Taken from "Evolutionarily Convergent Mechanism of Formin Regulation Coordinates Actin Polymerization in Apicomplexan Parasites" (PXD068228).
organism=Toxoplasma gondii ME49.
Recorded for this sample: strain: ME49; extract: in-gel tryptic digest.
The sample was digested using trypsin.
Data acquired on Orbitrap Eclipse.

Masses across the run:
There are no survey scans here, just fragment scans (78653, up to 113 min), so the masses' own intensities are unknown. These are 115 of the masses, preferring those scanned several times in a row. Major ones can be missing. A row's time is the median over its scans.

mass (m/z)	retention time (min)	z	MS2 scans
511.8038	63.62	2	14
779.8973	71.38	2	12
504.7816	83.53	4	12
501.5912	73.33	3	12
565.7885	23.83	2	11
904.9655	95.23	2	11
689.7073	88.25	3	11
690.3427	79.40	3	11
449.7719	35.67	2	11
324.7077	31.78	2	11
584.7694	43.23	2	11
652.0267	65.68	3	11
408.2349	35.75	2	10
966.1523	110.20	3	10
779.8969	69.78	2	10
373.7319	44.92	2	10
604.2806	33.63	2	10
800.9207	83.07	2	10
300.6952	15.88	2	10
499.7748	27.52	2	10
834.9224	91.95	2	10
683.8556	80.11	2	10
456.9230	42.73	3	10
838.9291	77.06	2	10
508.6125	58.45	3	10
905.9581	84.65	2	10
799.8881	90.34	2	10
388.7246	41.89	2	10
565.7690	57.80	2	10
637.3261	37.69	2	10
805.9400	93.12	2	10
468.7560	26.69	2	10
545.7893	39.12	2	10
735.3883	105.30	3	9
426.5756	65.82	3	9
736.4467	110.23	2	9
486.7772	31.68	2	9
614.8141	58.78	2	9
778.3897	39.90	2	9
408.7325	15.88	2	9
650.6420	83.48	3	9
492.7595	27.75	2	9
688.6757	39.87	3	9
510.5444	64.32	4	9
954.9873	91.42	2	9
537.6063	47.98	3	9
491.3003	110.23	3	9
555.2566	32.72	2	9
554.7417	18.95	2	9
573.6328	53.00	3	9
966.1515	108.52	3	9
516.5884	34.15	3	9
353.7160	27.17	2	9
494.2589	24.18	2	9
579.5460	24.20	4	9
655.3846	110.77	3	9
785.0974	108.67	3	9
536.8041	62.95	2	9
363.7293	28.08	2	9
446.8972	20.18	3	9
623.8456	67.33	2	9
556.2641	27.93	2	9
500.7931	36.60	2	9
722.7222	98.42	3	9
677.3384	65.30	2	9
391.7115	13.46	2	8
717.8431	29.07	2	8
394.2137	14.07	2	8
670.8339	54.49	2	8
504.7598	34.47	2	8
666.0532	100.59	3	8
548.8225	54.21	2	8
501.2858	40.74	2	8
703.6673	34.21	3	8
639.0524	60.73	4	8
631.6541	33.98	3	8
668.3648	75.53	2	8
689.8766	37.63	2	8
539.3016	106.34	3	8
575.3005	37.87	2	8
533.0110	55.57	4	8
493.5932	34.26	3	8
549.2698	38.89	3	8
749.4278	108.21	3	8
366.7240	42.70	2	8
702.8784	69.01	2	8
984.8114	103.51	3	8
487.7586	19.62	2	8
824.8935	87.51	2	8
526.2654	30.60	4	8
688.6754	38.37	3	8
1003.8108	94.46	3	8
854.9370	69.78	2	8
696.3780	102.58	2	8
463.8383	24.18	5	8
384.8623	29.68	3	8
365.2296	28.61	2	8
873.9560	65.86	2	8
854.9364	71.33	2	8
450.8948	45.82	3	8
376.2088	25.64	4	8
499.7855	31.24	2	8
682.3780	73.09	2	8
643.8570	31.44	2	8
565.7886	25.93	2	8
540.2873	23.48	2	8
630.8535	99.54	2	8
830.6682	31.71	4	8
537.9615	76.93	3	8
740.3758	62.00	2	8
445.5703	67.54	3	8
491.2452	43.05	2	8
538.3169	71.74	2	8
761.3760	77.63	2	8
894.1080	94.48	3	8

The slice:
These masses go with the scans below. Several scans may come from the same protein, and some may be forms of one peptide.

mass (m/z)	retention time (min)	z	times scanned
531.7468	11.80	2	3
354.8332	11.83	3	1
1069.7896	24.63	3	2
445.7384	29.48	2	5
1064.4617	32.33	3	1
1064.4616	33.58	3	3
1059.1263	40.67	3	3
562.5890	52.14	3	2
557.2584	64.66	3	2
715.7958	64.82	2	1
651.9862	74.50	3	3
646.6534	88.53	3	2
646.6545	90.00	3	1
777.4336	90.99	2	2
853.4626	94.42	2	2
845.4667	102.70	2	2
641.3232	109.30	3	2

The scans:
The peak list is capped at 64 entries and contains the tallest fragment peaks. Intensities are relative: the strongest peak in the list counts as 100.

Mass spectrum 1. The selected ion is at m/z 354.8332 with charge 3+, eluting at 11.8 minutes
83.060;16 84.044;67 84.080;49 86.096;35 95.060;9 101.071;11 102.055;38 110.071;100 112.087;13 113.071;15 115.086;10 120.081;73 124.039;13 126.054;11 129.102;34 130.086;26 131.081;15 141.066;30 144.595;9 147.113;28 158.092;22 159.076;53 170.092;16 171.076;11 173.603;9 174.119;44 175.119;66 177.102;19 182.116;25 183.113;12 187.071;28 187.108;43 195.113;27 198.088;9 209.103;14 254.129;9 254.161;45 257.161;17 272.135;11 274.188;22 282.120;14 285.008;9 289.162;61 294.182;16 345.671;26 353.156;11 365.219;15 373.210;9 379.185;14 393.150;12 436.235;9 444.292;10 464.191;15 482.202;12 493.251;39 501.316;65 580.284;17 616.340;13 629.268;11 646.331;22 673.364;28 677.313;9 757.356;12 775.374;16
Call: TGEEGSHAFK
Conf.: near certain
Source protein: Inner membrane complex protein IMC2A (TGRH88_047510, A0A7J6K072)
Annotation: 84.044 [immonium E-H2O]; 84.080 [immonium K-NH3]; 102.055 [immonium E]; 110.071 [immonium H]; 120.081 [immonium F]; 129.102 [y1-H2O]; 130.086 [y1-NH3]; 131.081 [a2]; 141.066 [b2-H2O]; 147.113 [y1]; 159.076 [b2]; 183.113 [y3^2]; 282.120 [GSH internal]; 294.182 [y2]; 353.156 [GSHA internal]; 365.219 [y3]; 379.185 [y7-H2O^2]; 646.331 [y6]; 757.356 [y7-H2O]; 775.374 [y7]

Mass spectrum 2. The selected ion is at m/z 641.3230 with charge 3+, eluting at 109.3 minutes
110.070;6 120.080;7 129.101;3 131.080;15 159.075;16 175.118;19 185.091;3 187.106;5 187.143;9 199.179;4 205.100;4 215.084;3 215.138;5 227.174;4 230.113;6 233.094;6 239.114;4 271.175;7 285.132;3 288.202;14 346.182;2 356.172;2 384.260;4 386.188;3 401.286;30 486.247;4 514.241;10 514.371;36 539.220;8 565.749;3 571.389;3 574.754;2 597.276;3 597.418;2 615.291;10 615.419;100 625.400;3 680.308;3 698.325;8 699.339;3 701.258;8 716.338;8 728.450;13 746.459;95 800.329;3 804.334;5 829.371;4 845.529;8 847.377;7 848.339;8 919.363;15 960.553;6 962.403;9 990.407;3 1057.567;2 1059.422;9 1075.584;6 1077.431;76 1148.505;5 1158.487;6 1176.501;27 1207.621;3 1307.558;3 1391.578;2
Call: SAAFHTTMDDVMTLLLR
Conf.: near certain
Source protein: Inner membrane complex protein IMC2A (TGRH88_047510, A0A7J6K072)
Annotation: 110.070 [immonium H]; 120.080 [immonium F]; 131.080 [a2]; 159.075 [b2]; 175.118 [y1]; 187.143 [TL-CO internal]; 199.179 [LL-CO internal]; 205.100 [TM-CO internal]; 215.084 [TM-H2O internal]; 215.138 [TL internal]; 227.174 [LL internal]; 230.113 [b3]; 233.094 [TM internal]; 239.114 [HT internal]; 271.175 [y2-NH3]; 285.132 [FH internal]; 288.202 [y2]; 346.182 [MTL internal]; 356.172 [AFH internal]; 384.260 [y3-NH3]; 401.286 [y3]; 486.247 [a5]; 514.241 [b5]; 514.371 [y4]; 539.220 [b10^2]; 597.276 [b6-H2O]; 615.291 [b6]; 615.419 [y5]; 698.325 [b7-H2O]; 716.338 [b7]; 728.450 [y6-H2O]; 746.459 [y6]; 829.371 [b8-H2O]; 845.529 [y7]; 847.377 [b8]; 960.553 [y8]; 962.403 [b9]; 1057.567 [y9-H2O]; 1059.422 [b10-H2O]; 1075.584 [y9]; 1077.431 [b10]; 1148.505 [a11]; 1158.487 [b11-H2O]; 1176.501 [b11]

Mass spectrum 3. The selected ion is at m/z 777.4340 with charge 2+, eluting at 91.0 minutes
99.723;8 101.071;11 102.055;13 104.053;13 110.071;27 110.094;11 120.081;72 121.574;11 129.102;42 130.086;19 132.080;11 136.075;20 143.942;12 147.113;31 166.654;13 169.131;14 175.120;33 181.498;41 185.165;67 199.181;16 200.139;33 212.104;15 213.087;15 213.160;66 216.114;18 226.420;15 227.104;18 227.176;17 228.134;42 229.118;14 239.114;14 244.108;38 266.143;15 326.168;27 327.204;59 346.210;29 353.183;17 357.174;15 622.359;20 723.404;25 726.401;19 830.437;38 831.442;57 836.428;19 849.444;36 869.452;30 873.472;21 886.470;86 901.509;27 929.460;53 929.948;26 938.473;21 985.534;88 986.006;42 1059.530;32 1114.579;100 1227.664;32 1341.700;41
Call: VLNIEVYTYLAGAK
Conf.: near certain
Source protein: Inner membrane complex protein IMC2A (TGRH88_047510, A0A7J6K072)
Annotation: 102.055 [immonium E]; 129.102 [y1-H2O]; 130.086 [y1-NH3]; 136.075 [immonium Y]; 147.113 [y1]; 185.165 [a2]; 200.139 [y2-H2O]; 213.160 [b2]; 228.134 [LN internal]; 229.118 [EV internal]; 327.204 [b3]; 346.210 [y4]; 357.174 [NIE internal]; 622.359 [y6]; 723.404 [y7]; 869.452 [y8-NH3]; 886.470 [y8]; 985.534 [y9]; 1114.579 [y10]; 1227.664 [y11]; 1341.700 [y12]

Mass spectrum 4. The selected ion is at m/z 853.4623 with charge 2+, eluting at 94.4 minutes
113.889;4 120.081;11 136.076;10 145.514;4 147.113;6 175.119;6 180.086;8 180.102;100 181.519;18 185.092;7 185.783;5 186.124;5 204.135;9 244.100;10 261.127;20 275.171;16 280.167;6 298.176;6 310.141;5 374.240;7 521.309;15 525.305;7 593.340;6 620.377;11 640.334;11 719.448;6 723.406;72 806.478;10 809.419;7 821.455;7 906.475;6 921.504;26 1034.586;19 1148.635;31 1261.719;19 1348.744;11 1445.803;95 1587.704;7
Call: LM(+15.99)PSLNLDSVVFVAGK
Conf.: near certain
Source protein: Inner membrane complex protein IMC2A (TGRH88_047510, A0A7J6K072)
Annotation: 120.081 [immonium F]; 147.113 [y1]; 185.092 [PS internal]; 186.124 [y2-H2O]; 204.135 [y2]; 261.127 [b2]; 275.171 [y3]; 280.167 [PSL-H2O internal]; 298.176 [PSL internal]; 374.240 [y4]; 521.309 [y5]; 525.305 [PSLNL internal]; 620.377 [y6]; 640.334 [PSLNLD internal]; 719.448 [y7]; 723.406 [y14^2]; 806.478 [y8]; 921.504 [y9]; 1034.586 [y10]; 1148.635 [y11]; 1261.719 [y12]; 1348.744 [y13]; 1445.803 [y14]

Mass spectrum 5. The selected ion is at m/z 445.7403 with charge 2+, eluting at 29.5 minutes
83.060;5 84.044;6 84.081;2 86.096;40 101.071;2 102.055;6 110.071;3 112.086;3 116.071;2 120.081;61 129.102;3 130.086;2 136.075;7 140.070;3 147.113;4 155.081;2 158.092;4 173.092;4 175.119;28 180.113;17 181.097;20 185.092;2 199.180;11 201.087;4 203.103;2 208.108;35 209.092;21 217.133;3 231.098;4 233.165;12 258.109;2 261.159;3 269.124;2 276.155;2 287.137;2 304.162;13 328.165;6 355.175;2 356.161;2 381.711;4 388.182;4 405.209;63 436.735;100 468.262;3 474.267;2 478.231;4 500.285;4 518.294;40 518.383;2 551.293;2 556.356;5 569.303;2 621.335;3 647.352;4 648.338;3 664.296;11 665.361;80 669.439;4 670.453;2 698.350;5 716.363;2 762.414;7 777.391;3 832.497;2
Call: QPFLTER
Conf.: near certain
Source protein: Inner membrane complex protein IMC2A (TGRH88_047510, A0A7J6K072)
Annotation: 84.044 [immonium E-H2O]; 86.096 [immonium L/I]; 101.071 [a1]; 102.055 [immonium E]; 112.086 [immonium R-NH3]; 120.081 [immonium F]; 158.092 [y1-NH3]; 175.119 [y1]; 203.103 [TE-CO internal]; 208.108 [b2-H2O]; 209.092 [b2-NH3]; 231.098 [TE internal]; 233.165 [FL-CO internal]; 261.159 [FL internal]; 287.137 [y2-NH3]; 304.162 [y2]; 355.175 [b3-H2O]; 356.161 [b3-NH3]; 381.711 [y6^2]; 388.182 [y3-NH3]; 405.209 [y3]; 436.735 [precursor-H2O^2]; 468.262 [b4-H2O]; 500.285 [y4-H2O]; 518.294 [y4]; 569.303 [b5-H2O]; 647.352 [y5-H2O]; 648.338 [y5-NH3]; 665.361 [y5]; 698.350 [b6-H2O]; 716.363 [b6]; 762.414 [y6]

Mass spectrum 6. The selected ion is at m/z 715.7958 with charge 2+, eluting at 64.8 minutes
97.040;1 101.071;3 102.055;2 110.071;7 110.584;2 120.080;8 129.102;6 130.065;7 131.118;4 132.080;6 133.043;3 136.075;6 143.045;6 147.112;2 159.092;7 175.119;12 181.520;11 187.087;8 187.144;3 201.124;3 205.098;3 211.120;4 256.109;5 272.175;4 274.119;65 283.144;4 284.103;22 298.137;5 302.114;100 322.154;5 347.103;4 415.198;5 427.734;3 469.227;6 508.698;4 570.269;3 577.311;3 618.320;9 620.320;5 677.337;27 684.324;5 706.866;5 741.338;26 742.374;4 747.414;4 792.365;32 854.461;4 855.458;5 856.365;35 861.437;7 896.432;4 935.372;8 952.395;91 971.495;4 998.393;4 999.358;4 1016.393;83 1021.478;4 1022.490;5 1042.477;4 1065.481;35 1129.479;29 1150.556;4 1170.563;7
Call: DWIC(+57.02)DGNTFM(+15.99)R
Conf.: near certain
Source protein: Inner membrane complex protein IMC2A (TGRH88_047510, A0A7J6K072)
Annotation: 120.080 [immonium F]; 133.043 [immonium C(cam)]; 159.092 [immonium W]; 175.119 [y1]; 274.119 [a2]; 284.103 [b2-H2O]; 302.114 [b2]; 322.154 [y2]; 415.198 [b3]; 469.227 [y3]; 508.698 [y8^2]; 570.269 [y4]; 620.320 [y5-CH4SO]; 677.337 [y6-CH4SO]; 684.324 [y5]; 741.338 [y6]; 792.365 [y7-CH4SO]; 856.365 [y7]; 952.395 [y8-CH4SO]; 998.393 [y8-H2O]; 999.358 [y8-NH3]; 1016.393 [y8]; 1065.481 [y9-CH4SO]; 1129.479 [y9]

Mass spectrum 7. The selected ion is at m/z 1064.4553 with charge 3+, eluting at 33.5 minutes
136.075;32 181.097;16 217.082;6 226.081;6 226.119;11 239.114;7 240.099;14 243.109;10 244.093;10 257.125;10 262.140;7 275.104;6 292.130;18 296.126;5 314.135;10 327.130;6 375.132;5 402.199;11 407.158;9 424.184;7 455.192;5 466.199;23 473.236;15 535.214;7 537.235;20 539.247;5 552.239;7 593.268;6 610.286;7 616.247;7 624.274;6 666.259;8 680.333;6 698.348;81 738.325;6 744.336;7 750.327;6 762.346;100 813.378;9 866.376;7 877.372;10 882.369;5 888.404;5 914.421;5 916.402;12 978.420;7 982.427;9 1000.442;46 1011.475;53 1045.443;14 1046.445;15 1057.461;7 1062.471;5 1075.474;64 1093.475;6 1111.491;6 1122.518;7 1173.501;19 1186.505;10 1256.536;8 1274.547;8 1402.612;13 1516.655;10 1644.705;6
Call: YQDQMIHEQTQNQSEQQPTDPQAGM(+15.99)DK
Conf.: near certain
Source protein: Inner membrane complex protein IMC2A (TGRH88_047510, A0A7J6K072)
Annotation: 136.075 [immonium Y]; 217.082 [SE internal]; 226.119 [QP internal]; 243.109 [QN internal]; 244.093 [QD internal]; 257.125 [QQ internal]; 262.140 [y2]; 275.104 [b2-NH3]; 292.130 [b2]; 296.126 [PTD-H2O internal]; 314.135 [PTD internal]; 375.132 [DQM internal]; 402.199 [y4-CH4SO]; 407.158 [b3]; 466.199 [y4]; 473.236 [y5-CH4SO]; 535.214 [b4]; 537.235 [y5]; 539.247 [PTDPQ internal]; 593.268 [y11-H2O^2]; 610.286 [PTDPQA internal]; 666.259 [b5]; 698.348 [y7-CH4SO]; 744.336 [y7-H2O]; 750.327 [b12-NH3^2]; 762.346 [y7]; 813.378 [y8-CH4SO]; 866.376 [b14^2]; 877.372 [y8]; 888.404 [a7]; 914.421 [y9-CH4SO]; 916.402 [b7]; 978.420 [y9]; 1011.475 [y10-CH4SO]; 1045.443 [b8]; 1046.445 [b8+i]; 1057.461 [y10-H2O]; 1075.474 [y10]; 1173.501 [b9]; 1186.505 [y11-NH3]; 1256.536 [b10-H2O]; 1274.547 [b10]; 1402.612 [b11]; 1516.655 [b12]; 1644.705 [b13]

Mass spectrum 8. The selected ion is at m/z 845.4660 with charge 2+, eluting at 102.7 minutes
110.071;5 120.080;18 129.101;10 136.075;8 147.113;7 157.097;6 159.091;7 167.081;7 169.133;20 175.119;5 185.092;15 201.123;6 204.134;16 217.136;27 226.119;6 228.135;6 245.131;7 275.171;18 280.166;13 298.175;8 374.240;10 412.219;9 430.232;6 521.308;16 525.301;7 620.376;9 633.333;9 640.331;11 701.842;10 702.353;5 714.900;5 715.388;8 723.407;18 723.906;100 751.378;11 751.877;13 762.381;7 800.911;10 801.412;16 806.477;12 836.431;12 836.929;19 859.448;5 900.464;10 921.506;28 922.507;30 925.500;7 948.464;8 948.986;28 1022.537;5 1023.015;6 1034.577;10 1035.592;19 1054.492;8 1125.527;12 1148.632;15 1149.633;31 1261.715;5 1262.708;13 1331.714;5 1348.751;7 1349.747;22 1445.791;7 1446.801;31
Against scan 4, the neutral mass is about 15.99 Da lighter. Shared peaks include scan 4's y8, y9, y10, y11, y12, y13, y14 and y14^2. Shifted by that mass: scan 4's b2 to 245.131.
Call: LMPSLNLDSVVFVAGK
Conf.: near certain
Source protein: Inner membrane complex protein IMC2A (TGRH88_047510, A0A7J6K072)
Annotation: 120.080 [immonium F]; 129.101 [y1-H2O]; 147.113 [y1]; 204.134 [y2]; 217.136 [a2]; 228.135 [VAG internal]; 245.131 [b2]; 275.171 [y3]; 280.166 [PSL-H2O internal]; 298.175 [PSL internal]; 374.240 [y4]; 412.219 [PSLN internal]; 521.308 [y5]; 525.301 [PSLNL internal]; 620.376 [y6]; 640.331 [PSLNLD internal]; 723.407 [y14^2]; 806.477 [y8]; 921.506 [y9]; 922.507 [y9+i]; 1034.577 [y10]; 1148.632 [y11]; 1261.715 [y12]; 1331.714 [y13-NH3]; 1348.751 [y13]; 1445.791 [y14]

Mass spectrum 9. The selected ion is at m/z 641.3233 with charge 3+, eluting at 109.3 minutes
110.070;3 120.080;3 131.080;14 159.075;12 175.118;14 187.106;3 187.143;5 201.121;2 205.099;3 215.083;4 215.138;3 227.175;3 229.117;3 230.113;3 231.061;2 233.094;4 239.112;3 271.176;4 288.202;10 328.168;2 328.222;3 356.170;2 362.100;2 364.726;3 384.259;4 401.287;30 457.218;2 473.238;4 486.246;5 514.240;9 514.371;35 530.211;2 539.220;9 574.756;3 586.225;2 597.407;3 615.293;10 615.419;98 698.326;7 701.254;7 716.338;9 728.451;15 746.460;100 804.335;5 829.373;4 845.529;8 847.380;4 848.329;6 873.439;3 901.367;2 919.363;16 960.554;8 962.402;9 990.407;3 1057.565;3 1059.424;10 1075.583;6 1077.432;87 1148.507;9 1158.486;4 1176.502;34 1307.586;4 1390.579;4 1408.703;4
The same precursor as scan 2 and at about the same time. The peaks in common include scan 2's y2, y3, y4, y5, y6, y7, y8 and y9.
Call: SAAFHTTMDDVMTLLLR
Conf.: near certain
Source protein: Inner membrane complex protein IMC2A (TGRH88_047510, A0A7J6K072)
Annotation: 110.070 [immonium H]; 120.080 [immonium F]; 131.080 [a2]; 159.075 [b2]; 175.118 [y1]; 187.143 [TL-CO internal]; 205.099 [TM-CO internal]; 215.083 [TM-H2O internal]; 215.138 [TL internal]; 227.175 [LL internal]; 230.113 [b3]; 231.061 [DD internal]; 233.094 [TM internal]; 239.112 [HT internal]; 271.176 [y2-NH3]; 288.202 [y2]; 328.222 [TLL internal]; 356.170 [AFH internal]; 362.100 [MDD internal]; 364.726 [y6-H2O^2]; 384.259 [y3-NH3]; 401.287 [y3]; 457.218 [AFHT internal]; 486.246 [a5]; 514.240 [b5]; 514.371 [y4]; 530.211 [b10-H2O^2]; 539.220 [b10^2]; 597.407 [y5-H2O]; 615.293 [b6]; 615.419 [y5]; 698.326 [b7-H2O]; 716.338 [b7]; 728.451 [y6-H2O]; 746.460 [y6]; 829.373 [b8-H2O]; 845.529 [y7]; 847.380 [b8]; 873.439 [y15-H2O^2]; 960.554 [y8]; 962.402 [b9]; 1057.565 [y9-H2O]; 1059.424 [b10-H2O]; 1075.583 [y9]; 1077.432 [b10]; 1148.507 [a11]; 1158.486 [b11-H2O]; 1176.502 [b11]; 1390.579 [b13-H2O]; 1408.703 [y12]

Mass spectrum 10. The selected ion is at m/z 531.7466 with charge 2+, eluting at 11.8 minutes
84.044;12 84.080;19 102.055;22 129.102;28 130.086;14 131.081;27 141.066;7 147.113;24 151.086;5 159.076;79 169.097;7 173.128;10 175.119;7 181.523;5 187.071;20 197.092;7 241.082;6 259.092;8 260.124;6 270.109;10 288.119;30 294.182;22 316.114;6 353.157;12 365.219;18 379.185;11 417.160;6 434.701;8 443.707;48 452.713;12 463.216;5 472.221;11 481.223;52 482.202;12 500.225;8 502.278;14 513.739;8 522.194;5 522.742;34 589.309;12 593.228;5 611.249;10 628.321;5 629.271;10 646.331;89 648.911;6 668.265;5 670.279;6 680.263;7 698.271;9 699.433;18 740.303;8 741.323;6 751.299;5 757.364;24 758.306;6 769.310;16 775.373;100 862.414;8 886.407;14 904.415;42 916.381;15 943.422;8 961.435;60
The same neutral mass as scan 1, in a different charge state and at about the same time. Shared peaks include scan 1's b2, y1, y2, y3, y6 and y7.
Call: TGEEGSHAFK
Conf.: near certain
Source protein: Inner membrane complex protein IMC2A (TGRH88_047510, A0A7J6K072)
Annotation: 84.044 [immonium E-H2O]; 84.080 [immonium K-NH3]; 102.055 [immonium E]; 129.102 [y1-H2O]; 130.086 [y1-NH3]; 131.081 [a2]; 141.066 [b2-H2O]; 147.113 [y1]; 159.076 [b2]; 187.071 [GE internal]; 241.082 [EE-H2O internal]; 259.092 [EE internal]; 260.124 [a3]; 270.109 [b3-H2O]; 288.119 [b3]; 294.182 [y2]; 316.114 [GEE internal]; 353.157 [GSHA internal]; 365.219 [y3]; 379.185 [y7-H2O^2]; 417.160 [b4]; 443.707 [y8-H2O^2]; 452.713 [y8^2]; 472.221 [y9-H2O^2]; 481.223 [y9^2]; 502.278 [y4]; 522.742 [precursor-H2O^2]; 589.309 [y5]; 628.321 [y6-H2O]; 646.331 [y6]; 670.279 [a7]; 680.263 [b7-H2O]; 698.271 [b7]; 751.299 [b8-H2O]; 757.364 [y7-H2O]; 769.310 [b8]; 775.373 [y7]; 886.407 [y8-H2O]; 904.415 [y8]; 916.381 [b9]; 943.422 [y9-H2O]; 961.435 [y9]

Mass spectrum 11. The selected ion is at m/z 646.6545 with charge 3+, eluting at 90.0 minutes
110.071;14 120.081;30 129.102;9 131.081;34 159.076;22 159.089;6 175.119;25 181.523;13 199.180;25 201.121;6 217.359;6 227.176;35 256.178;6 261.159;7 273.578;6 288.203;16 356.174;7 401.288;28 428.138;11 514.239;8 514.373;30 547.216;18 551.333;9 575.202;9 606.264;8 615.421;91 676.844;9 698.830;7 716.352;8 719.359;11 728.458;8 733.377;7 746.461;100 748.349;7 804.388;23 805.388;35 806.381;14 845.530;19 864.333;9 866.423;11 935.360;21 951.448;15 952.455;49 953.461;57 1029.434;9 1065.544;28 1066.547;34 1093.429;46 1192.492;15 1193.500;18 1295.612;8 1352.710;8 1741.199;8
Relative to scan 9, the neutral mass is about 15.99 Da heavier. The peaks in common include scan 9's b5, y1, y2, y3, y4, y5, y6 and y7. Shifted by that mass, divided by the ion's charge: scan 9's b10 to 1093.429, b10^2 to 547.216, b11 to 1192.492.
Call: SAAFHTTM(+15.99)DDVMTLLLR
Conf.: near certain
Source protein: Inner membrane complex protein IMC2A (TGRH88_047510, A0A7J6K072)
Annotation: 110.071 [immonium H]; 120.081 [immonium F]; 131.081 [a2]; 159.076 [b2]; 175.119 [y1]; 199.180 [LL-CO internal]; 227.176 [LL internal]; 288.203 [y2]; 356.174 [AFH internal]; 401.288 [y3]; 514.239 [b5]; 514.373 [y4]; 547.216 [b10^2]; 615.421 [y5]; 746.461 [y6]; 845.530 [y7]; 1029.434 [b10-CH4SO]; 1093.429 [b10]; 1192.492 [b11]; 1193.500 [b11+i]

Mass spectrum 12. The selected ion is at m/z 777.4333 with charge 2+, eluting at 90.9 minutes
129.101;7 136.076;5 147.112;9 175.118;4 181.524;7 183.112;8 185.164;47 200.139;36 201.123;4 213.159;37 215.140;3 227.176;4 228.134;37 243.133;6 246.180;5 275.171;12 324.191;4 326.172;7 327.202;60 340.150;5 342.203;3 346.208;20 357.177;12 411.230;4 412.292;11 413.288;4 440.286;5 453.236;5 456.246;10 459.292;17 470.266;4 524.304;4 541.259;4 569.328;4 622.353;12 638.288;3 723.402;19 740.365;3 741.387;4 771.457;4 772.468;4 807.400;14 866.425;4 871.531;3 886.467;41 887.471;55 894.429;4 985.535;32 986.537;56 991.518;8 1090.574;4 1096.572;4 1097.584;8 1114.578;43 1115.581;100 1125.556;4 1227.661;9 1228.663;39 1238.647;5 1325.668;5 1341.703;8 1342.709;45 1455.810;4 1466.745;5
The same precursor as scan 3 and at about the same time. The peaks in common include scan 3's y4, y6, y7, y8, y9, y10, y11 and y12.
Call: VLNIEVYTYLAGAK
Conf.: near certain
Source protein: Inner membrane complex protein IMC2A (TGRH88_047510, A0A7J6K072)
Annotation: 129.101 [y1-H2O]; 136.076 [immonium Y]; 147.112 [y1]; 185.164 [a2]; 200.139 [y2-H2O]; 201.123 [y2-NH3]; 213.159 [b2]; 215.140 [IE-CO internal]; 228.134 [LN internal]; 243.133 [IE internal]; 275.171 [y3]; 324.191 [IEV-H2O internal]; 327.202 [b3]; 342.203 [IEV internal]; 346.208 [y4]; 357.177 [NIE internal]; 412.292 [a4]; 440.286 [b4]; 456.246 [NIEV internal]; 459.292 [y5]; 569.328 [b5]; 622.353 [y6]; 723.402 [y7]; 886.467 [y8]; 985.535 [y9]; 1096.572 [y10-H2O]; 1114.578 [y10]; 1227.661 [y11]; 1341.703 [y12]

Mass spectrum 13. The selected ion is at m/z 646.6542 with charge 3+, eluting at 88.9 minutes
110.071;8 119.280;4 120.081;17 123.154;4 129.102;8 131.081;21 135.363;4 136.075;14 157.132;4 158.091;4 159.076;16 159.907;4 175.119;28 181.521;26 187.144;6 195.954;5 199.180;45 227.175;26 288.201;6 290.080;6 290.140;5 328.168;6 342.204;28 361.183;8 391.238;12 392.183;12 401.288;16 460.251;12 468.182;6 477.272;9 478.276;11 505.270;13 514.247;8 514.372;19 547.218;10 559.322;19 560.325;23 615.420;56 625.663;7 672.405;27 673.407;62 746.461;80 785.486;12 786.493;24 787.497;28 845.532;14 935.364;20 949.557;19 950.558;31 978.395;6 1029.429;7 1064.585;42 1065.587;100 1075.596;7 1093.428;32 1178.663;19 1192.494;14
The same precursor as scan 11. Recurring here: scan 11's b11, y1, y2, y3, y4, y5, y6 and y7.
Call: SAAFHTTM(+15.99)DDVMTLLLR
Conf.: near certain
Source protein: Inner membrane complex protein IMC2A (TGRH88_047510, A0A7J6K072)
Annotation: 110.071 [immonium H]; 120.081 [immonium F]; 131.081 [a2]; 158.091 [y1-NH3]; 159.076 [b2]; 175.119 [y1]; 288.201 [y2]; 401.288 [y3]; 514.247 [b5]; 514.372 [y4]; 547.218 [b10^2]; 615.420 [y5]; 746.461 [y6]; 845.532 [y7]; 978.395 [b9]; 1029.429 [b10-CH4SO]; 1075.596 [y9]; 1093.428 [b10]; 1192.494 [b11]
Further peaks fit a co-eluting peptide: ILDYIIVVADR, charge 2, m/z 645.38; its peaks: 227.175 [b2]; 342.204 [b3]; 361.183 [y3]; 460.251 [y4]; 505.270 [b4]; 559.322 [y5]; 672.405 [y6]; 785.486 [y7]

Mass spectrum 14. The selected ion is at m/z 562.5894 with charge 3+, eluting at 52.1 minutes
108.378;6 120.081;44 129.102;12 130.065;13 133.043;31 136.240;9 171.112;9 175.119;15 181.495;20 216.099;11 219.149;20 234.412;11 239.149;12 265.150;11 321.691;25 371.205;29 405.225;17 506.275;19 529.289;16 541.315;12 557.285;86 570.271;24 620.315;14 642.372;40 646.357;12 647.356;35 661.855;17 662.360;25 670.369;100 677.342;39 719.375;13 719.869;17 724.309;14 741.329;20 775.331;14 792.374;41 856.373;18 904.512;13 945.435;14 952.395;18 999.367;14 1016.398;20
Against scan 6, the neutral mass is about 255.17 Da heavier. The peaks in common include scan 6's y1, y4, y6, y7 and y8. Shifted by that mass: that scan's b2 to 557.285 (b4 here), b3 to 670.369 (b5 here).
Call: VRDWIC(+57.02)DGNTFM(+15.99)R
Conf.: near certain
Source protein: Inner membrane complex protein IMC2A (TGRH88_047510, A0A7J6K072)
Annotation: 120.081 [b2-NH3^2]; 133.043 [immonium C(cam)]; 175.119 [y1]; 216.099 [NT internal]; 239.149 [b2-NH3]; 371.205 [b3]; 405.225 [y3-CH4SO]; 506.275 [y4-CH4SO]; 529.289 [a4]; 557.285 [b4]; 570.271 [y4]; 620.315 [y5-CH4SO]; 642.372 [a5]; 670.369 [b5]; 677.342 [y6-CH4SO]; 724.309 [y6-NH3]; 741.329 [y6]; 856.373 [y7]; 945.435 [b7]; 952.395 [y8-CH4SO]; 999.367 [y8-NH3]; 1016.398 [y8]

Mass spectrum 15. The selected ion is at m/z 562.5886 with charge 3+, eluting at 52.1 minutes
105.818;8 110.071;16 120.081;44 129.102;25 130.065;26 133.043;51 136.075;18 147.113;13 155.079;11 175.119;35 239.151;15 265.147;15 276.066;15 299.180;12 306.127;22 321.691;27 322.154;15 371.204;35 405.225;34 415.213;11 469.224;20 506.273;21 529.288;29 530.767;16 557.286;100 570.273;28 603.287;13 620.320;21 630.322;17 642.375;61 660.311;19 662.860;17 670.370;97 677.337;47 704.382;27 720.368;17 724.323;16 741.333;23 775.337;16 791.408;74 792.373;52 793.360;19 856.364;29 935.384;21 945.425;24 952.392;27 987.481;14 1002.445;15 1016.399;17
The same precursor as scan 14 and at about the same time. Shared peaks include scan 14's b4, b5, b7, y1, y4, y6, y7 and y8.
Call: VRDWIC(+57.02)DGNTFM(+15.99)R
Conf.: near certain
Source protein: Inner membrane complex protein IMC2A (TGRH88_047510, A0A7J6K072)
Annotation: 120.081 [b2-NH3^2]; 133.043 [immonium C(cam)]; 175.119 [y1]; 239.151 [b2-NH3]; 322.154 [y2]; 371.204 [b3]; 405.225 [y3-CH4SO]; 469.224 [y3]; 506.273 [y4-CH4SO]; 529.288 [a4]; 557.286 [b4]; 570.273 [y4]; 620.320 [y5-CH4SO]; 642.375 [a5]; 670.370 [b5]; 677.337 [y6-CH4SO]; 741.333 [y6]; 856.364 [y7]; 945.425 [b7]; 952.392 [y8-CH4SO]; 1002.445 [b8]; 1016.399 [y8]

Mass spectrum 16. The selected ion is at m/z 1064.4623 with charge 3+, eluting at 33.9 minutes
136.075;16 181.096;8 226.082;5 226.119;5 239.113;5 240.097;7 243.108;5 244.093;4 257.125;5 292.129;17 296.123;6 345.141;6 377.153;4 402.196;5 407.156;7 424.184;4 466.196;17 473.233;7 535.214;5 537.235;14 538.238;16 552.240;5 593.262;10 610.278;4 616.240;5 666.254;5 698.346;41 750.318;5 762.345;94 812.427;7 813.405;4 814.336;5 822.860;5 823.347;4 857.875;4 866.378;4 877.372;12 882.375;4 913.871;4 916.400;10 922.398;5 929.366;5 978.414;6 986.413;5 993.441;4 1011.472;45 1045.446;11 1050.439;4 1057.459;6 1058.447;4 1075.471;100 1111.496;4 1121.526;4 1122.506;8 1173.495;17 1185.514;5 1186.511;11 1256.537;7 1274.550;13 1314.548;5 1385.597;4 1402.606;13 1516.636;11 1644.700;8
The same precursor as scan 7 and at about the same time. The peaks in common include that scan's b13, b14^2, y4, y5, y7, y8, y9 and y10.
Call: YQDQMIHEQTQNQSEQQPTDPQAGM(+15.99)DK
Conf.: near certain
Source protein: Inner membrane complex protein IMC2A (TGRH88_047510, A0A7J6K072)
Annotation: 136.075 [immonium Y]; 226.119 [QP internal]; 243.108 [QN internal]; 244.093 [QD internal]; 257.125 [QQ internal]; 292.129 [b2]; 345.141 [QSE internal]; 402.196 [y4-CH4SO]; 407.156 [b3]; 466.196 [y4]; 473.233 [y5-CH4SO]; 535.214 [b4]; 537.235 [y5]; 538.238 [y10^2]; 593.262 [y11-H2O^2]; 610.278 [PTDPQA internal]; 616.240 [PQAGM(+15.99)D internal]; 666.254 [b5]; 698.346 [y7-CH4SO]; 750.318 [b12-NH3^2]; 762.345 [y7]; 814.336 [b13-NH3^2]; 822.860 [b13^2]; 866.378 [b14^2]; 877.372 [y8]; 916.400 [b7]; 978.414 [y9]; 986.413 [b16-NH3^2]; 1011.472 [y10-CH4SO]; 1045.446 [b8]; 1050.439 [b17-NH3^2]; 1057.459 [y10-H2O]; 1058.447 [precursor-H2O^3]; 1075.471 [y10]; 1173.495 [b9]; 1185.514 [y11-H2O]; 1186.511 [y11-NH3]; 1256.537 [b10-H2O]; 1274.550 [b10]; 1314.548 [y12-NH3]; 1385.597 [b11-NH3]; 1402.606 [b11]; 1516.636 [b12]; 1644.700 [b13]

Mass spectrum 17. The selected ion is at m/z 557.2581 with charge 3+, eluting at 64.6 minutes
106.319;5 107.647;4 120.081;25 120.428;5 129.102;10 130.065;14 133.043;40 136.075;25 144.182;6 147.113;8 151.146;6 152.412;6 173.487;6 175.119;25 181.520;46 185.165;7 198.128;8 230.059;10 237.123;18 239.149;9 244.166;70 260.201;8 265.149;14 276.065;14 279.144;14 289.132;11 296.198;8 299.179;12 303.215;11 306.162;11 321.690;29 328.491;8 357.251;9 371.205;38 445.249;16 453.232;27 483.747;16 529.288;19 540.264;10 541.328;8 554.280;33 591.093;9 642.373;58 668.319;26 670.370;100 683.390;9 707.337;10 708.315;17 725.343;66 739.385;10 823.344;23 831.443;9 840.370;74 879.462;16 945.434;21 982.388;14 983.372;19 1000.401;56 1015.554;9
Against scan 15, the neutral mass is about 15.99 Da lighter. Shared peaks include that scan's b3, b5, b7 and y1. Moved by the same mass: that scan's y2 to 306.162, y3 to 453.232, y4 to 554.280, y6 to 725.343, y7 to 840.370.
Call: VRDWIC(+57.02)DGNTFMR
Conf.: near certain
Source protein: Inner membrane complex protein IMC2A (TGRH88_047510, A0A7J6K072)
Annotation: 120.081 [b2-NH3^2]; 133.043 [immonium C(cam)]; 175.119 [y1]; 239.149 [b2-NH3]; 276.065 [C(+57.02)D internal]; 279.144 [b4^2]; 289.132 [y2-NH3]; 306.162 [y2]; 371.205 [b3]; 453.232 [y3]; 540.264 [b4-NH3]; 554.280 [y4]; 642.373 [a5]; 668.319 [y5]; 670.370 [b5]; 707.337 [y6-H2O]; 708.315 [y6-NH3]; 725.343 [y6]; 823.344 [y7-NH3]; 840.370 [y7]; 945.434 [b7]; 982.388 [y8-H2O]; 983.372 [y8-NH3]; 1000.401 [y8]

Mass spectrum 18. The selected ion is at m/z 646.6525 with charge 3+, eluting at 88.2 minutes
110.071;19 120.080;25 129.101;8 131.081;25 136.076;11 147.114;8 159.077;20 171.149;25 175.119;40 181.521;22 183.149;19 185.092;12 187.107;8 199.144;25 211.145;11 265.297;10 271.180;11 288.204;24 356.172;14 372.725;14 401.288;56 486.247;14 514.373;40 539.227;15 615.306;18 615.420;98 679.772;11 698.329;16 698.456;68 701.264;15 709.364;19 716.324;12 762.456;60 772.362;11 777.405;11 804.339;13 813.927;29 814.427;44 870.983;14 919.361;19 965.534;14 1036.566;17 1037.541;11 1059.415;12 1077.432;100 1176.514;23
The same precursor as scan 13. A modification may sit on another residue here, which would move the fragments between the two sites. The peaks in common include that scan's b2, y1, y2, y3, y4 and y5.
Call: SAAFHTTMDDVM(+15.99)TLLLR
Conf.: near certain
Source protein: Inner membrane complex protein IMC2A (TGRH88_047510, A0A7J6K072)
Annotation: 110.071 [immonium H]; 120.080 [immonium F]; 131.081 [a2]; 159.077 [b2]; 175.119 [y1]; 271.180 [y2-NH3]; 288.204 [y2]; 356.172 [AFH internal]; 372.725 [y6-H2O^2]; 401.288 [y3]; 514.373 [y4]; 539.227 [b10^2]; 615.420 [y5]; 698.329 [b7-H2O]; 698.456 [y6-CH4SO]; 762.456 [y6]; 1059.415 [b10-H2O]; 1077.432 [b10]; 1176.514 [b11]

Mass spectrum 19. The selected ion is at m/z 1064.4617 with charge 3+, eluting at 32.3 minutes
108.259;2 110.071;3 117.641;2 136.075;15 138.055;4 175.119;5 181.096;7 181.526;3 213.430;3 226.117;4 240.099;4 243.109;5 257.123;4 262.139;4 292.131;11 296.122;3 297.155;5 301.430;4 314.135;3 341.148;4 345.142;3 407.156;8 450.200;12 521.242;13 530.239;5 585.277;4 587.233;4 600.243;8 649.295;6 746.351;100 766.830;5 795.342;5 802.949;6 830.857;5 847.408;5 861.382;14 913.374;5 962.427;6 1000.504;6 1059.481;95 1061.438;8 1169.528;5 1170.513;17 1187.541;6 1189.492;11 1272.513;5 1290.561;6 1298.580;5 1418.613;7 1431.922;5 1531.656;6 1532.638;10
The same precursor as scan 7. A modification may sit on another residue here, which would move the fragments between the two sites. Shared peaks include that scan's b2, b3 and y2.
Call: YQDQM(+15.99)IHEQTQNQSEQQPTDPQAGMDK
Conf.: near certain
Source protein: Inner membrane complex protein IMC2A (TGRH88_047510, A0A7J6K072)
Annotation: 110.071 [immonium H]; 136.075 [immonium Y]; 243.109 [QN internal]; 257.123 [QQ internal]; 262.139 [y2]; 292.131 [b2]; 296.122 [PTD-H2O internal]; 297.155 [PQA internal]; 314.135 [PTD internal]; 341.148 [DPQ internal]; 345.142 [QSE internal]; 407.156 [b3]; 450.200 [y4]; 521.242 [y5]; 530.239 [y10^2]; 585.277 [y11-H2O^2]; 600.243 [PQAGMD internal]; 649.295 [y6]; 746.351 [y7]; 766.830 [b12^2]; 795.342 [b6]; 830.857 [b13^2]; 861.382 [y8]; 962.427 [y9]; 1059.481 [y10]; 1061.438 [b8]; 1169.528 [y11-H2O]; 1170.513 [y11-NH3]; 1187.541 [y11]; 1189.492 [b9]; 1272.513 [b10-H2O]; 1290.561 [b10]; 1298.580 [y12-NH3]; 1418.613 [b11]; 1531.656 [y14]; 1532.638 [b12]

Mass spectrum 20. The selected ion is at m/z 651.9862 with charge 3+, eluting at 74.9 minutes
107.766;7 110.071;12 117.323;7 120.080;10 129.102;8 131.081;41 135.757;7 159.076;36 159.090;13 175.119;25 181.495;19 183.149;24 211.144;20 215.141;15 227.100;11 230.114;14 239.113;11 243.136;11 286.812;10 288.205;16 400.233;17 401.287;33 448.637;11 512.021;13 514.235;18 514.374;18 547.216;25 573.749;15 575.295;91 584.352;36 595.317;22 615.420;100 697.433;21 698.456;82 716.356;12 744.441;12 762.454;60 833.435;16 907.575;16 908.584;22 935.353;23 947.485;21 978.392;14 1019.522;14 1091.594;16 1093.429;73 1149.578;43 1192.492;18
Compared with scan 11, this peptide measures about 16.00 Da heavier. Recurring here: that scan's b10, b10^2, b11, y1, y2, y3, y4 and y5. Shifted by that mass: that scan's y6 to 762.454.
Call: SAAFHTTM(+15.99)DDVM(+15.99)TLLLR
Conf.: near certain
Source protein: Inner membrane complex protein IMC2A (TGRH88_047510, A0A7J6K072)
Annotation: 110.071 [immonium H]; 120.080 [immonium F]; 131.081 [a2]; 159.076 [b2]; 175.119 [y1]; 215.141 [TL internal]; 230.114 [b3]; 239.113 [HT internal]; 288.205 [y2]; 401.287 [y3]; 514.235 [b5]; 514.374 [y4]; 547.216 [b10^2]; 615.420 [y5]; 698.456 [y6-CH4SO]; 744.441 [y6-H2O]; 762.454 [y6]; 978.392 [b9]; 1091.594 [y9]; 1093.429 [b10]; 1192.492 [b11]
Further peaks fit a co-eluting peptide: AAGC(+57.02)PDEDASAPLLALPQR, charge 3, m/z 651.32; its peaks: 400.233 [y3]; 584.352 [y5]; 697.433 [y6]; 907.575 [y8]

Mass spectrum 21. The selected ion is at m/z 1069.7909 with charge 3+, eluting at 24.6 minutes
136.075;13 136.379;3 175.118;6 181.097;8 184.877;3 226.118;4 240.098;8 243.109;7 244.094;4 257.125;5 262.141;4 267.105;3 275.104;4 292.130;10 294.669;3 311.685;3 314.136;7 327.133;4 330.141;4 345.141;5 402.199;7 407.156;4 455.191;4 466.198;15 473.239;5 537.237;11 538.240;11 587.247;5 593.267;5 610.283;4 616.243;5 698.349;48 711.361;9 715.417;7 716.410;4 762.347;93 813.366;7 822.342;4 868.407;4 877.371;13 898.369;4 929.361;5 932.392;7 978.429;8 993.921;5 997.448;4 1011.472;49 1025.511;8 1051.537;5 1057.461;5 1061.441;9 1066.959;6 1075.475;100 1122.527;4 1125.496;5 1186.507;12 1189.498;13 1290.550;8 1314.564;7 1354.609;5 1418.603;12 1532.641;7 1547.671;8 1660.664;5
Relative to scan 16, this peptide measures about 15.99 Da heavier. Shared peaks include that scan's b3, y4, y5, y7, y8, y9, y10 and y10^2. Shifted by that mass: scan 16's b7 to 932.392, b8 to 1061.441, b9 to 1189.498, b10 to 1290.550, b11 to 1418.603.
Call: YQDQM(+15.99)IHEQTQNQSEQQPTDPQAGM(+15.99)DK
Conf.: near certain
Source protein: Inner membrane complex protein IMC2A (TGRH88_047510, A0A7J6K072)
Annotation: 136.075 [immonium Y]; 226.118 [QP internal]; 243.109 [QN internal]; 244.094 [QD internal]; 257.125 [QQ internal]; 262.141 [y2]; 275.104 [b2-NH3]; 292.130 [b2]; 314.136 [PTD internal]; 327.133 [QSE-H2O internal]; 330.141 [NQS internal]; 345.141 [QSE internal]; 402.199 [y4-CH4SO]; 407.156 [b3]; 466.198 [y4]; 473.239 [y5-CH4SO]; 537.237 [y5]; 538.240 [y10^2]; 593.267 [y11-H2O^2]; 610.283 [PTDPQA internal]; 616.243 [PQAGM(+15.99)D internal]; 698.349 [y7-CH4SO]; 762.347 [y7]; 822.342 [b13-NH3^2]; 877.371 [y8]; 932.392 [b7]; 978.429 [y9]; 993.921 [b16-H2O^2]; 1011.472 [y10-CH4SO]; 1057.461 [y10-H2O]; 1061.441 [b8]; 1066.959 [b17^2]; 1075.475 [y10]; 1125.496 [b9-CH4SO]; 1186.507 [y11-NH3]; 1189.498 [b9]; 1290.550 [b10]; 1314.564 [y12-NH3]; 1354.609 [b11-CH4SO]; 1418.603 [b11]; 1532.641 [b12]; 1547.671 [y14]

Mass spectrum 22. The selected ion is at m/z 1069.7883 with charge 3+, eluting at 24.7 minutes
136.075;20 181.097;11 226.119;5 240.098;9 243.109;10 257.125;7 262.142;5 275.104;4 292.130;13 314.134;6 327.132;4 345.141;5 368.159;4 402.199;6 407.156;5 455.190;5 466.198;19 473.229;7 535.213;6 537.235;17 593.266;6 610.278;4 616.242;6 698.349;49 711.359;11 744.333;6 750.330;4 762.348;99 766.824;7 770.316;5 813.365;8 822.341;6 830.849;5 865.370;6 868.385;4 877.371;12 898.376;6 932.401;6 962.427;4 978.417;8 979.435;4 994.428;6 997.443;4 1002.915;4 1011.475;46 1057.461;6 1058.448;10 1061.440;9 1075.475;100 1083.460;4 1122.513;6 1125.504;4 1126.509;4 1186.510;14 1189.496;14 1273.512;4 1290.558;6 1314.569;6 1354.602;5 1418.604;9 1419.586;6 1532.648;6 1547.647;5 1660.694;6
Same precursor as scan 21 and at about the same time. The peaks in common include that scan's y2, y4, y5, y7, y8, y9, y10 and y14.
Call: YQDQM(+15.99)IHEQTQNQSEQQPTDPQAGM(+15.99)DK
Conf.: near certain
Source protein: Inner membrane complex protein IMC2A (TGRH88_047510, A0A7J6K072)
Annotation: 136.075 [immonium Y]; 226.119 [QP internal]; 243.109 [QN internal]; 257.125 [QQ internal]; 262.142 [y2]; 275.104 [b2-NH3]; 292.130 [b2]; 314.134 [PTD internal]; 327.132 [QSE-H2O internal]; 345.141 [QSE internal]; 402.199 [y4-CH4SO]; 407.156 [b3]; 466.198 [y4]; 535.213 [b4]; 537.235 [y5]; 593.266 [y11-H2O^2]; 616.242 [PQAGM(+15.99)D internal]; 698.349 [y7-CH4SO]; 744.333 [y7-H2O]; 762.348 [y7]; 766.824 [b12^2]; 822.341 [b13-NH3^2]; 830.849 [b13^2]; 865.370 [b14-H2O^2]; 877.371 [y8]; 932.401 [b7]; 978.417 [y9]; 997.443 [b8-CH4SO]; 1002.915 [b16^2]; 1011.475 [y10-CH4SO]; 1057.461 [y10-H2O]; 1058.448 [y10-NH3]; 1061.440 [b8]; 1075.475 [y10]; 1125.504 [b9-CH4SO]; 1126.509 [b9-CH4SO+i]; 1186.510 [y11-NH3]; 1189.496 [b9]; 1273.512 [b10-NH3]; 1290.558 [b10]; 1314.569 [y12-NH3]; 1354.602 [b11-CH4SO]; 1418.604 [b11]; 1532.648 [b12]; 1547.647 [y14]; 1660.694 [b13]

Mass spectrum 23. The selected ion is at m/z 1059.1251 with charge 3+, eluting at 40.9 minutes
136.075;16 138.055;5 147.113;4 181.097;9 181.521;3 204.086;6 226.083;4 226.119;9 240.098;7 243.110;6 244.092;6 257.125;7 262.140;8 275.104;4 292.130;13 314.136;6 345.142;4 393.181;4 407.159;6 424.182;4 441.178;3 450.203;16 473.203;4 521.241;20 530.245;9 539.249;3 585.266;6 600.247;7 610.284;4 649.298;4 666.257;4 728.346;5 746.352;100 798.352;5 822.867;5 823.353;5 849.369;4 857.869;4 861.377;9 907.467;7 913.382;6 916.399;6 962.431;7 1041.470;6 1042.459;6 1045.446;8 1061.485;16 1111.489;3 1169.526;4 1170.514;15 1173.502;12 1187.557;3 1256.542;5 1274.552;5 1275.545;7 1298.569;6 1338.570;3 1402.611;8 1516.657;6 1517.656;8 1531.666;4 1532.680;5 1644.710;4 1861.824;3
Compared with scan 7, this peptide measures about 15.99 Da lighter. Recurring here: that scan's b7, b8, b9, b10, b11, b12, b13 and y2. Moved by the same mass: scan 7's y4 to 450.203, y5 to 521.241, y7 to 746.352, y8 to 861.377, y9 to 962.431.
Call: YQDQMIHEQTQNQSEQQPTDPQAGMDK
Conf.: near certain
Source protein: Inner membrane complex protein IMC2A (TGRH88_047510, A0A7J6K072)
Annotation: 136.075 [immonium Y]; 147.113 [y1]; 226.119 [QP internal]; 243.110 [QN internal]; 244.092 [QD internal]; 257.125 [QQ internal]; 262.140 [y2]; 275.104 [b2-NH3]; 292.130 [b2]; 314.136 [PTD internal]; 345.142 [QSE internal]; 393.181 [y3]; 407.159 [b3]; 450.203 [y4]; 473.203 [y9-NH3^2]; 521.241 [y5]; 530.245 [y10^2]; 539.249 [PTDPQ internal]; 585.266 [y11-H2O^2]; 600.247 [PQAGMD internal]; 610.284 [PTDPQA internal]; 649.298 [y6]; 666.257 [b5]; 728.346 [y7-H2O]; 746.352 [y7]; 822.867 [b13^2]; 857.869 [b14-NH3^2]; 861.377 [y8]; 916.399 [b7]; 962.431 [y9]; 1041.470 [y10-H2O]; 1042.459 [y10-NH3]; 1045.446 [b8]; 1169.526 [y11-H2O]; 1170.514 [y11-NH3]; 1173.502 [b9]; 1187.557 [y11]; 1256.542 [b10-H2O]; 1274.552 [b10]; 1275.545 [b10+i]; 1298.569 [y12-NH3]; 1402.611 [b11]; 1516.657 [b12]; 1517.656 [b12+i]; 1531.666 [y14]; 1532.680 [y14+i]; 1644.710 [b13]

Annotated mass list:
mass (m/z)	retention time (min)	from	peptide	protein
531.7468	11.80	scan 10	TGEEGSHAFK	Inner membrane complex protein IMC2A (A0A7J6K072)
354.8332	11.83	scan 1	TGEEGSHAFK	Inner membrane complex protein IMC2A (A0A7J6K072)
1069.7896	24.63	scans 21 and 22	YQDQM(+15.99)IHEQTQNQSEQQPTDPQAGM(+15.99)DK	Inner membrane complex protein IMC2A (A0A7J6K072)
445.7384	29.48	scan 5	QPFLTER	Inner membrane complex protein IMC2A (A0A7J6K072)
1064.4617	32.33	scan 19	YQDQM(+15.99)IHEQTQNQSEQQPTDPQAGMDK	Inner membrane complex protein IMC2A (A0A7J6K072)
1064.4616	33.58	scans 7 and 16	YQDQMIHEQTQNQSEQQPTDPQAGM(+15.99)DK	Inner membrane complex protein IMC2A (A0A7J6K072)
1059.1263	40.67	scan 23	YQDQMIHEQTQNQSEQQPTDPQAGMDK	Inner membrane complex protein IMC2A (A0A7J6K072)
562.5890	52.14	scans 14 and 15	VRDWIC(+57.02)DGNTFM(+15.99)R	Inner membrane complex protein IMC2A (A0A7J6K072)
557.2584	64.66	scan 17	VRDWIC(+57.02)DGNTFMR	Inner membrane complex protein IMC2A (A0A7J6K072)
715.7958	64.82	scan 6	DWIC(+57.02)DGNTFM(+15.99)R	Inner membrane complex protein IMC2A (A0A7J6K072)
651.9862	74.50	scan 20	SAAFHTTM(+15.99)DDVM(+15.99)TLLLR	Inner membrane complex protein IMC2A (A0A7J6K072)
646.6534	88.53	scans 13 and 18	SAAFHTTMDDVM(+15.99)TLLLR	Inner membrane complex protein IMC2A (A0A7J6K072)
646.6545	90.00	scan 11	SAAFHTTM(+15.99)DDVMTLLLR	Inner membrane complex protein IMC2A (A0A7J6K072)
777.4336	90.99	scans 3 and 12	VLNIEVYTYLAGAK	Inner membrane complex protein IMC2A (A0A7J6K072)
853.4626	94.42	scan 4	LM(+15.99)PSLNLDSVVFVAGK	Inner membrane complex protein IMC2A (A0A7J6K072)
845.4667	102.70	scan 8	LMPSLNLDSVVFVAGK	Inner membrane complex protein IMC2A (A0A7J6K072)
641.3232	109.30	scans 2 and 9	SAAFHTTMDDVMTLLLR	Inner membrane complex protein IMC2A (A0A7J6K072)

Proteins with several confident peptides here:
- Scans 1, 2, 3, 4, 5, 6, 7, 8, 9, 10, 11, 12, 13, 14, 15, 16, 17, 18, 19, 20, 21, 22 and 23: 8 peptides of Inner membrane complex protein IMC2A (TGRH88_047510, A0A7J6K072). These scans cover residues 101-116, 122-138, 166-206 and 209-238 of its 1596 residues.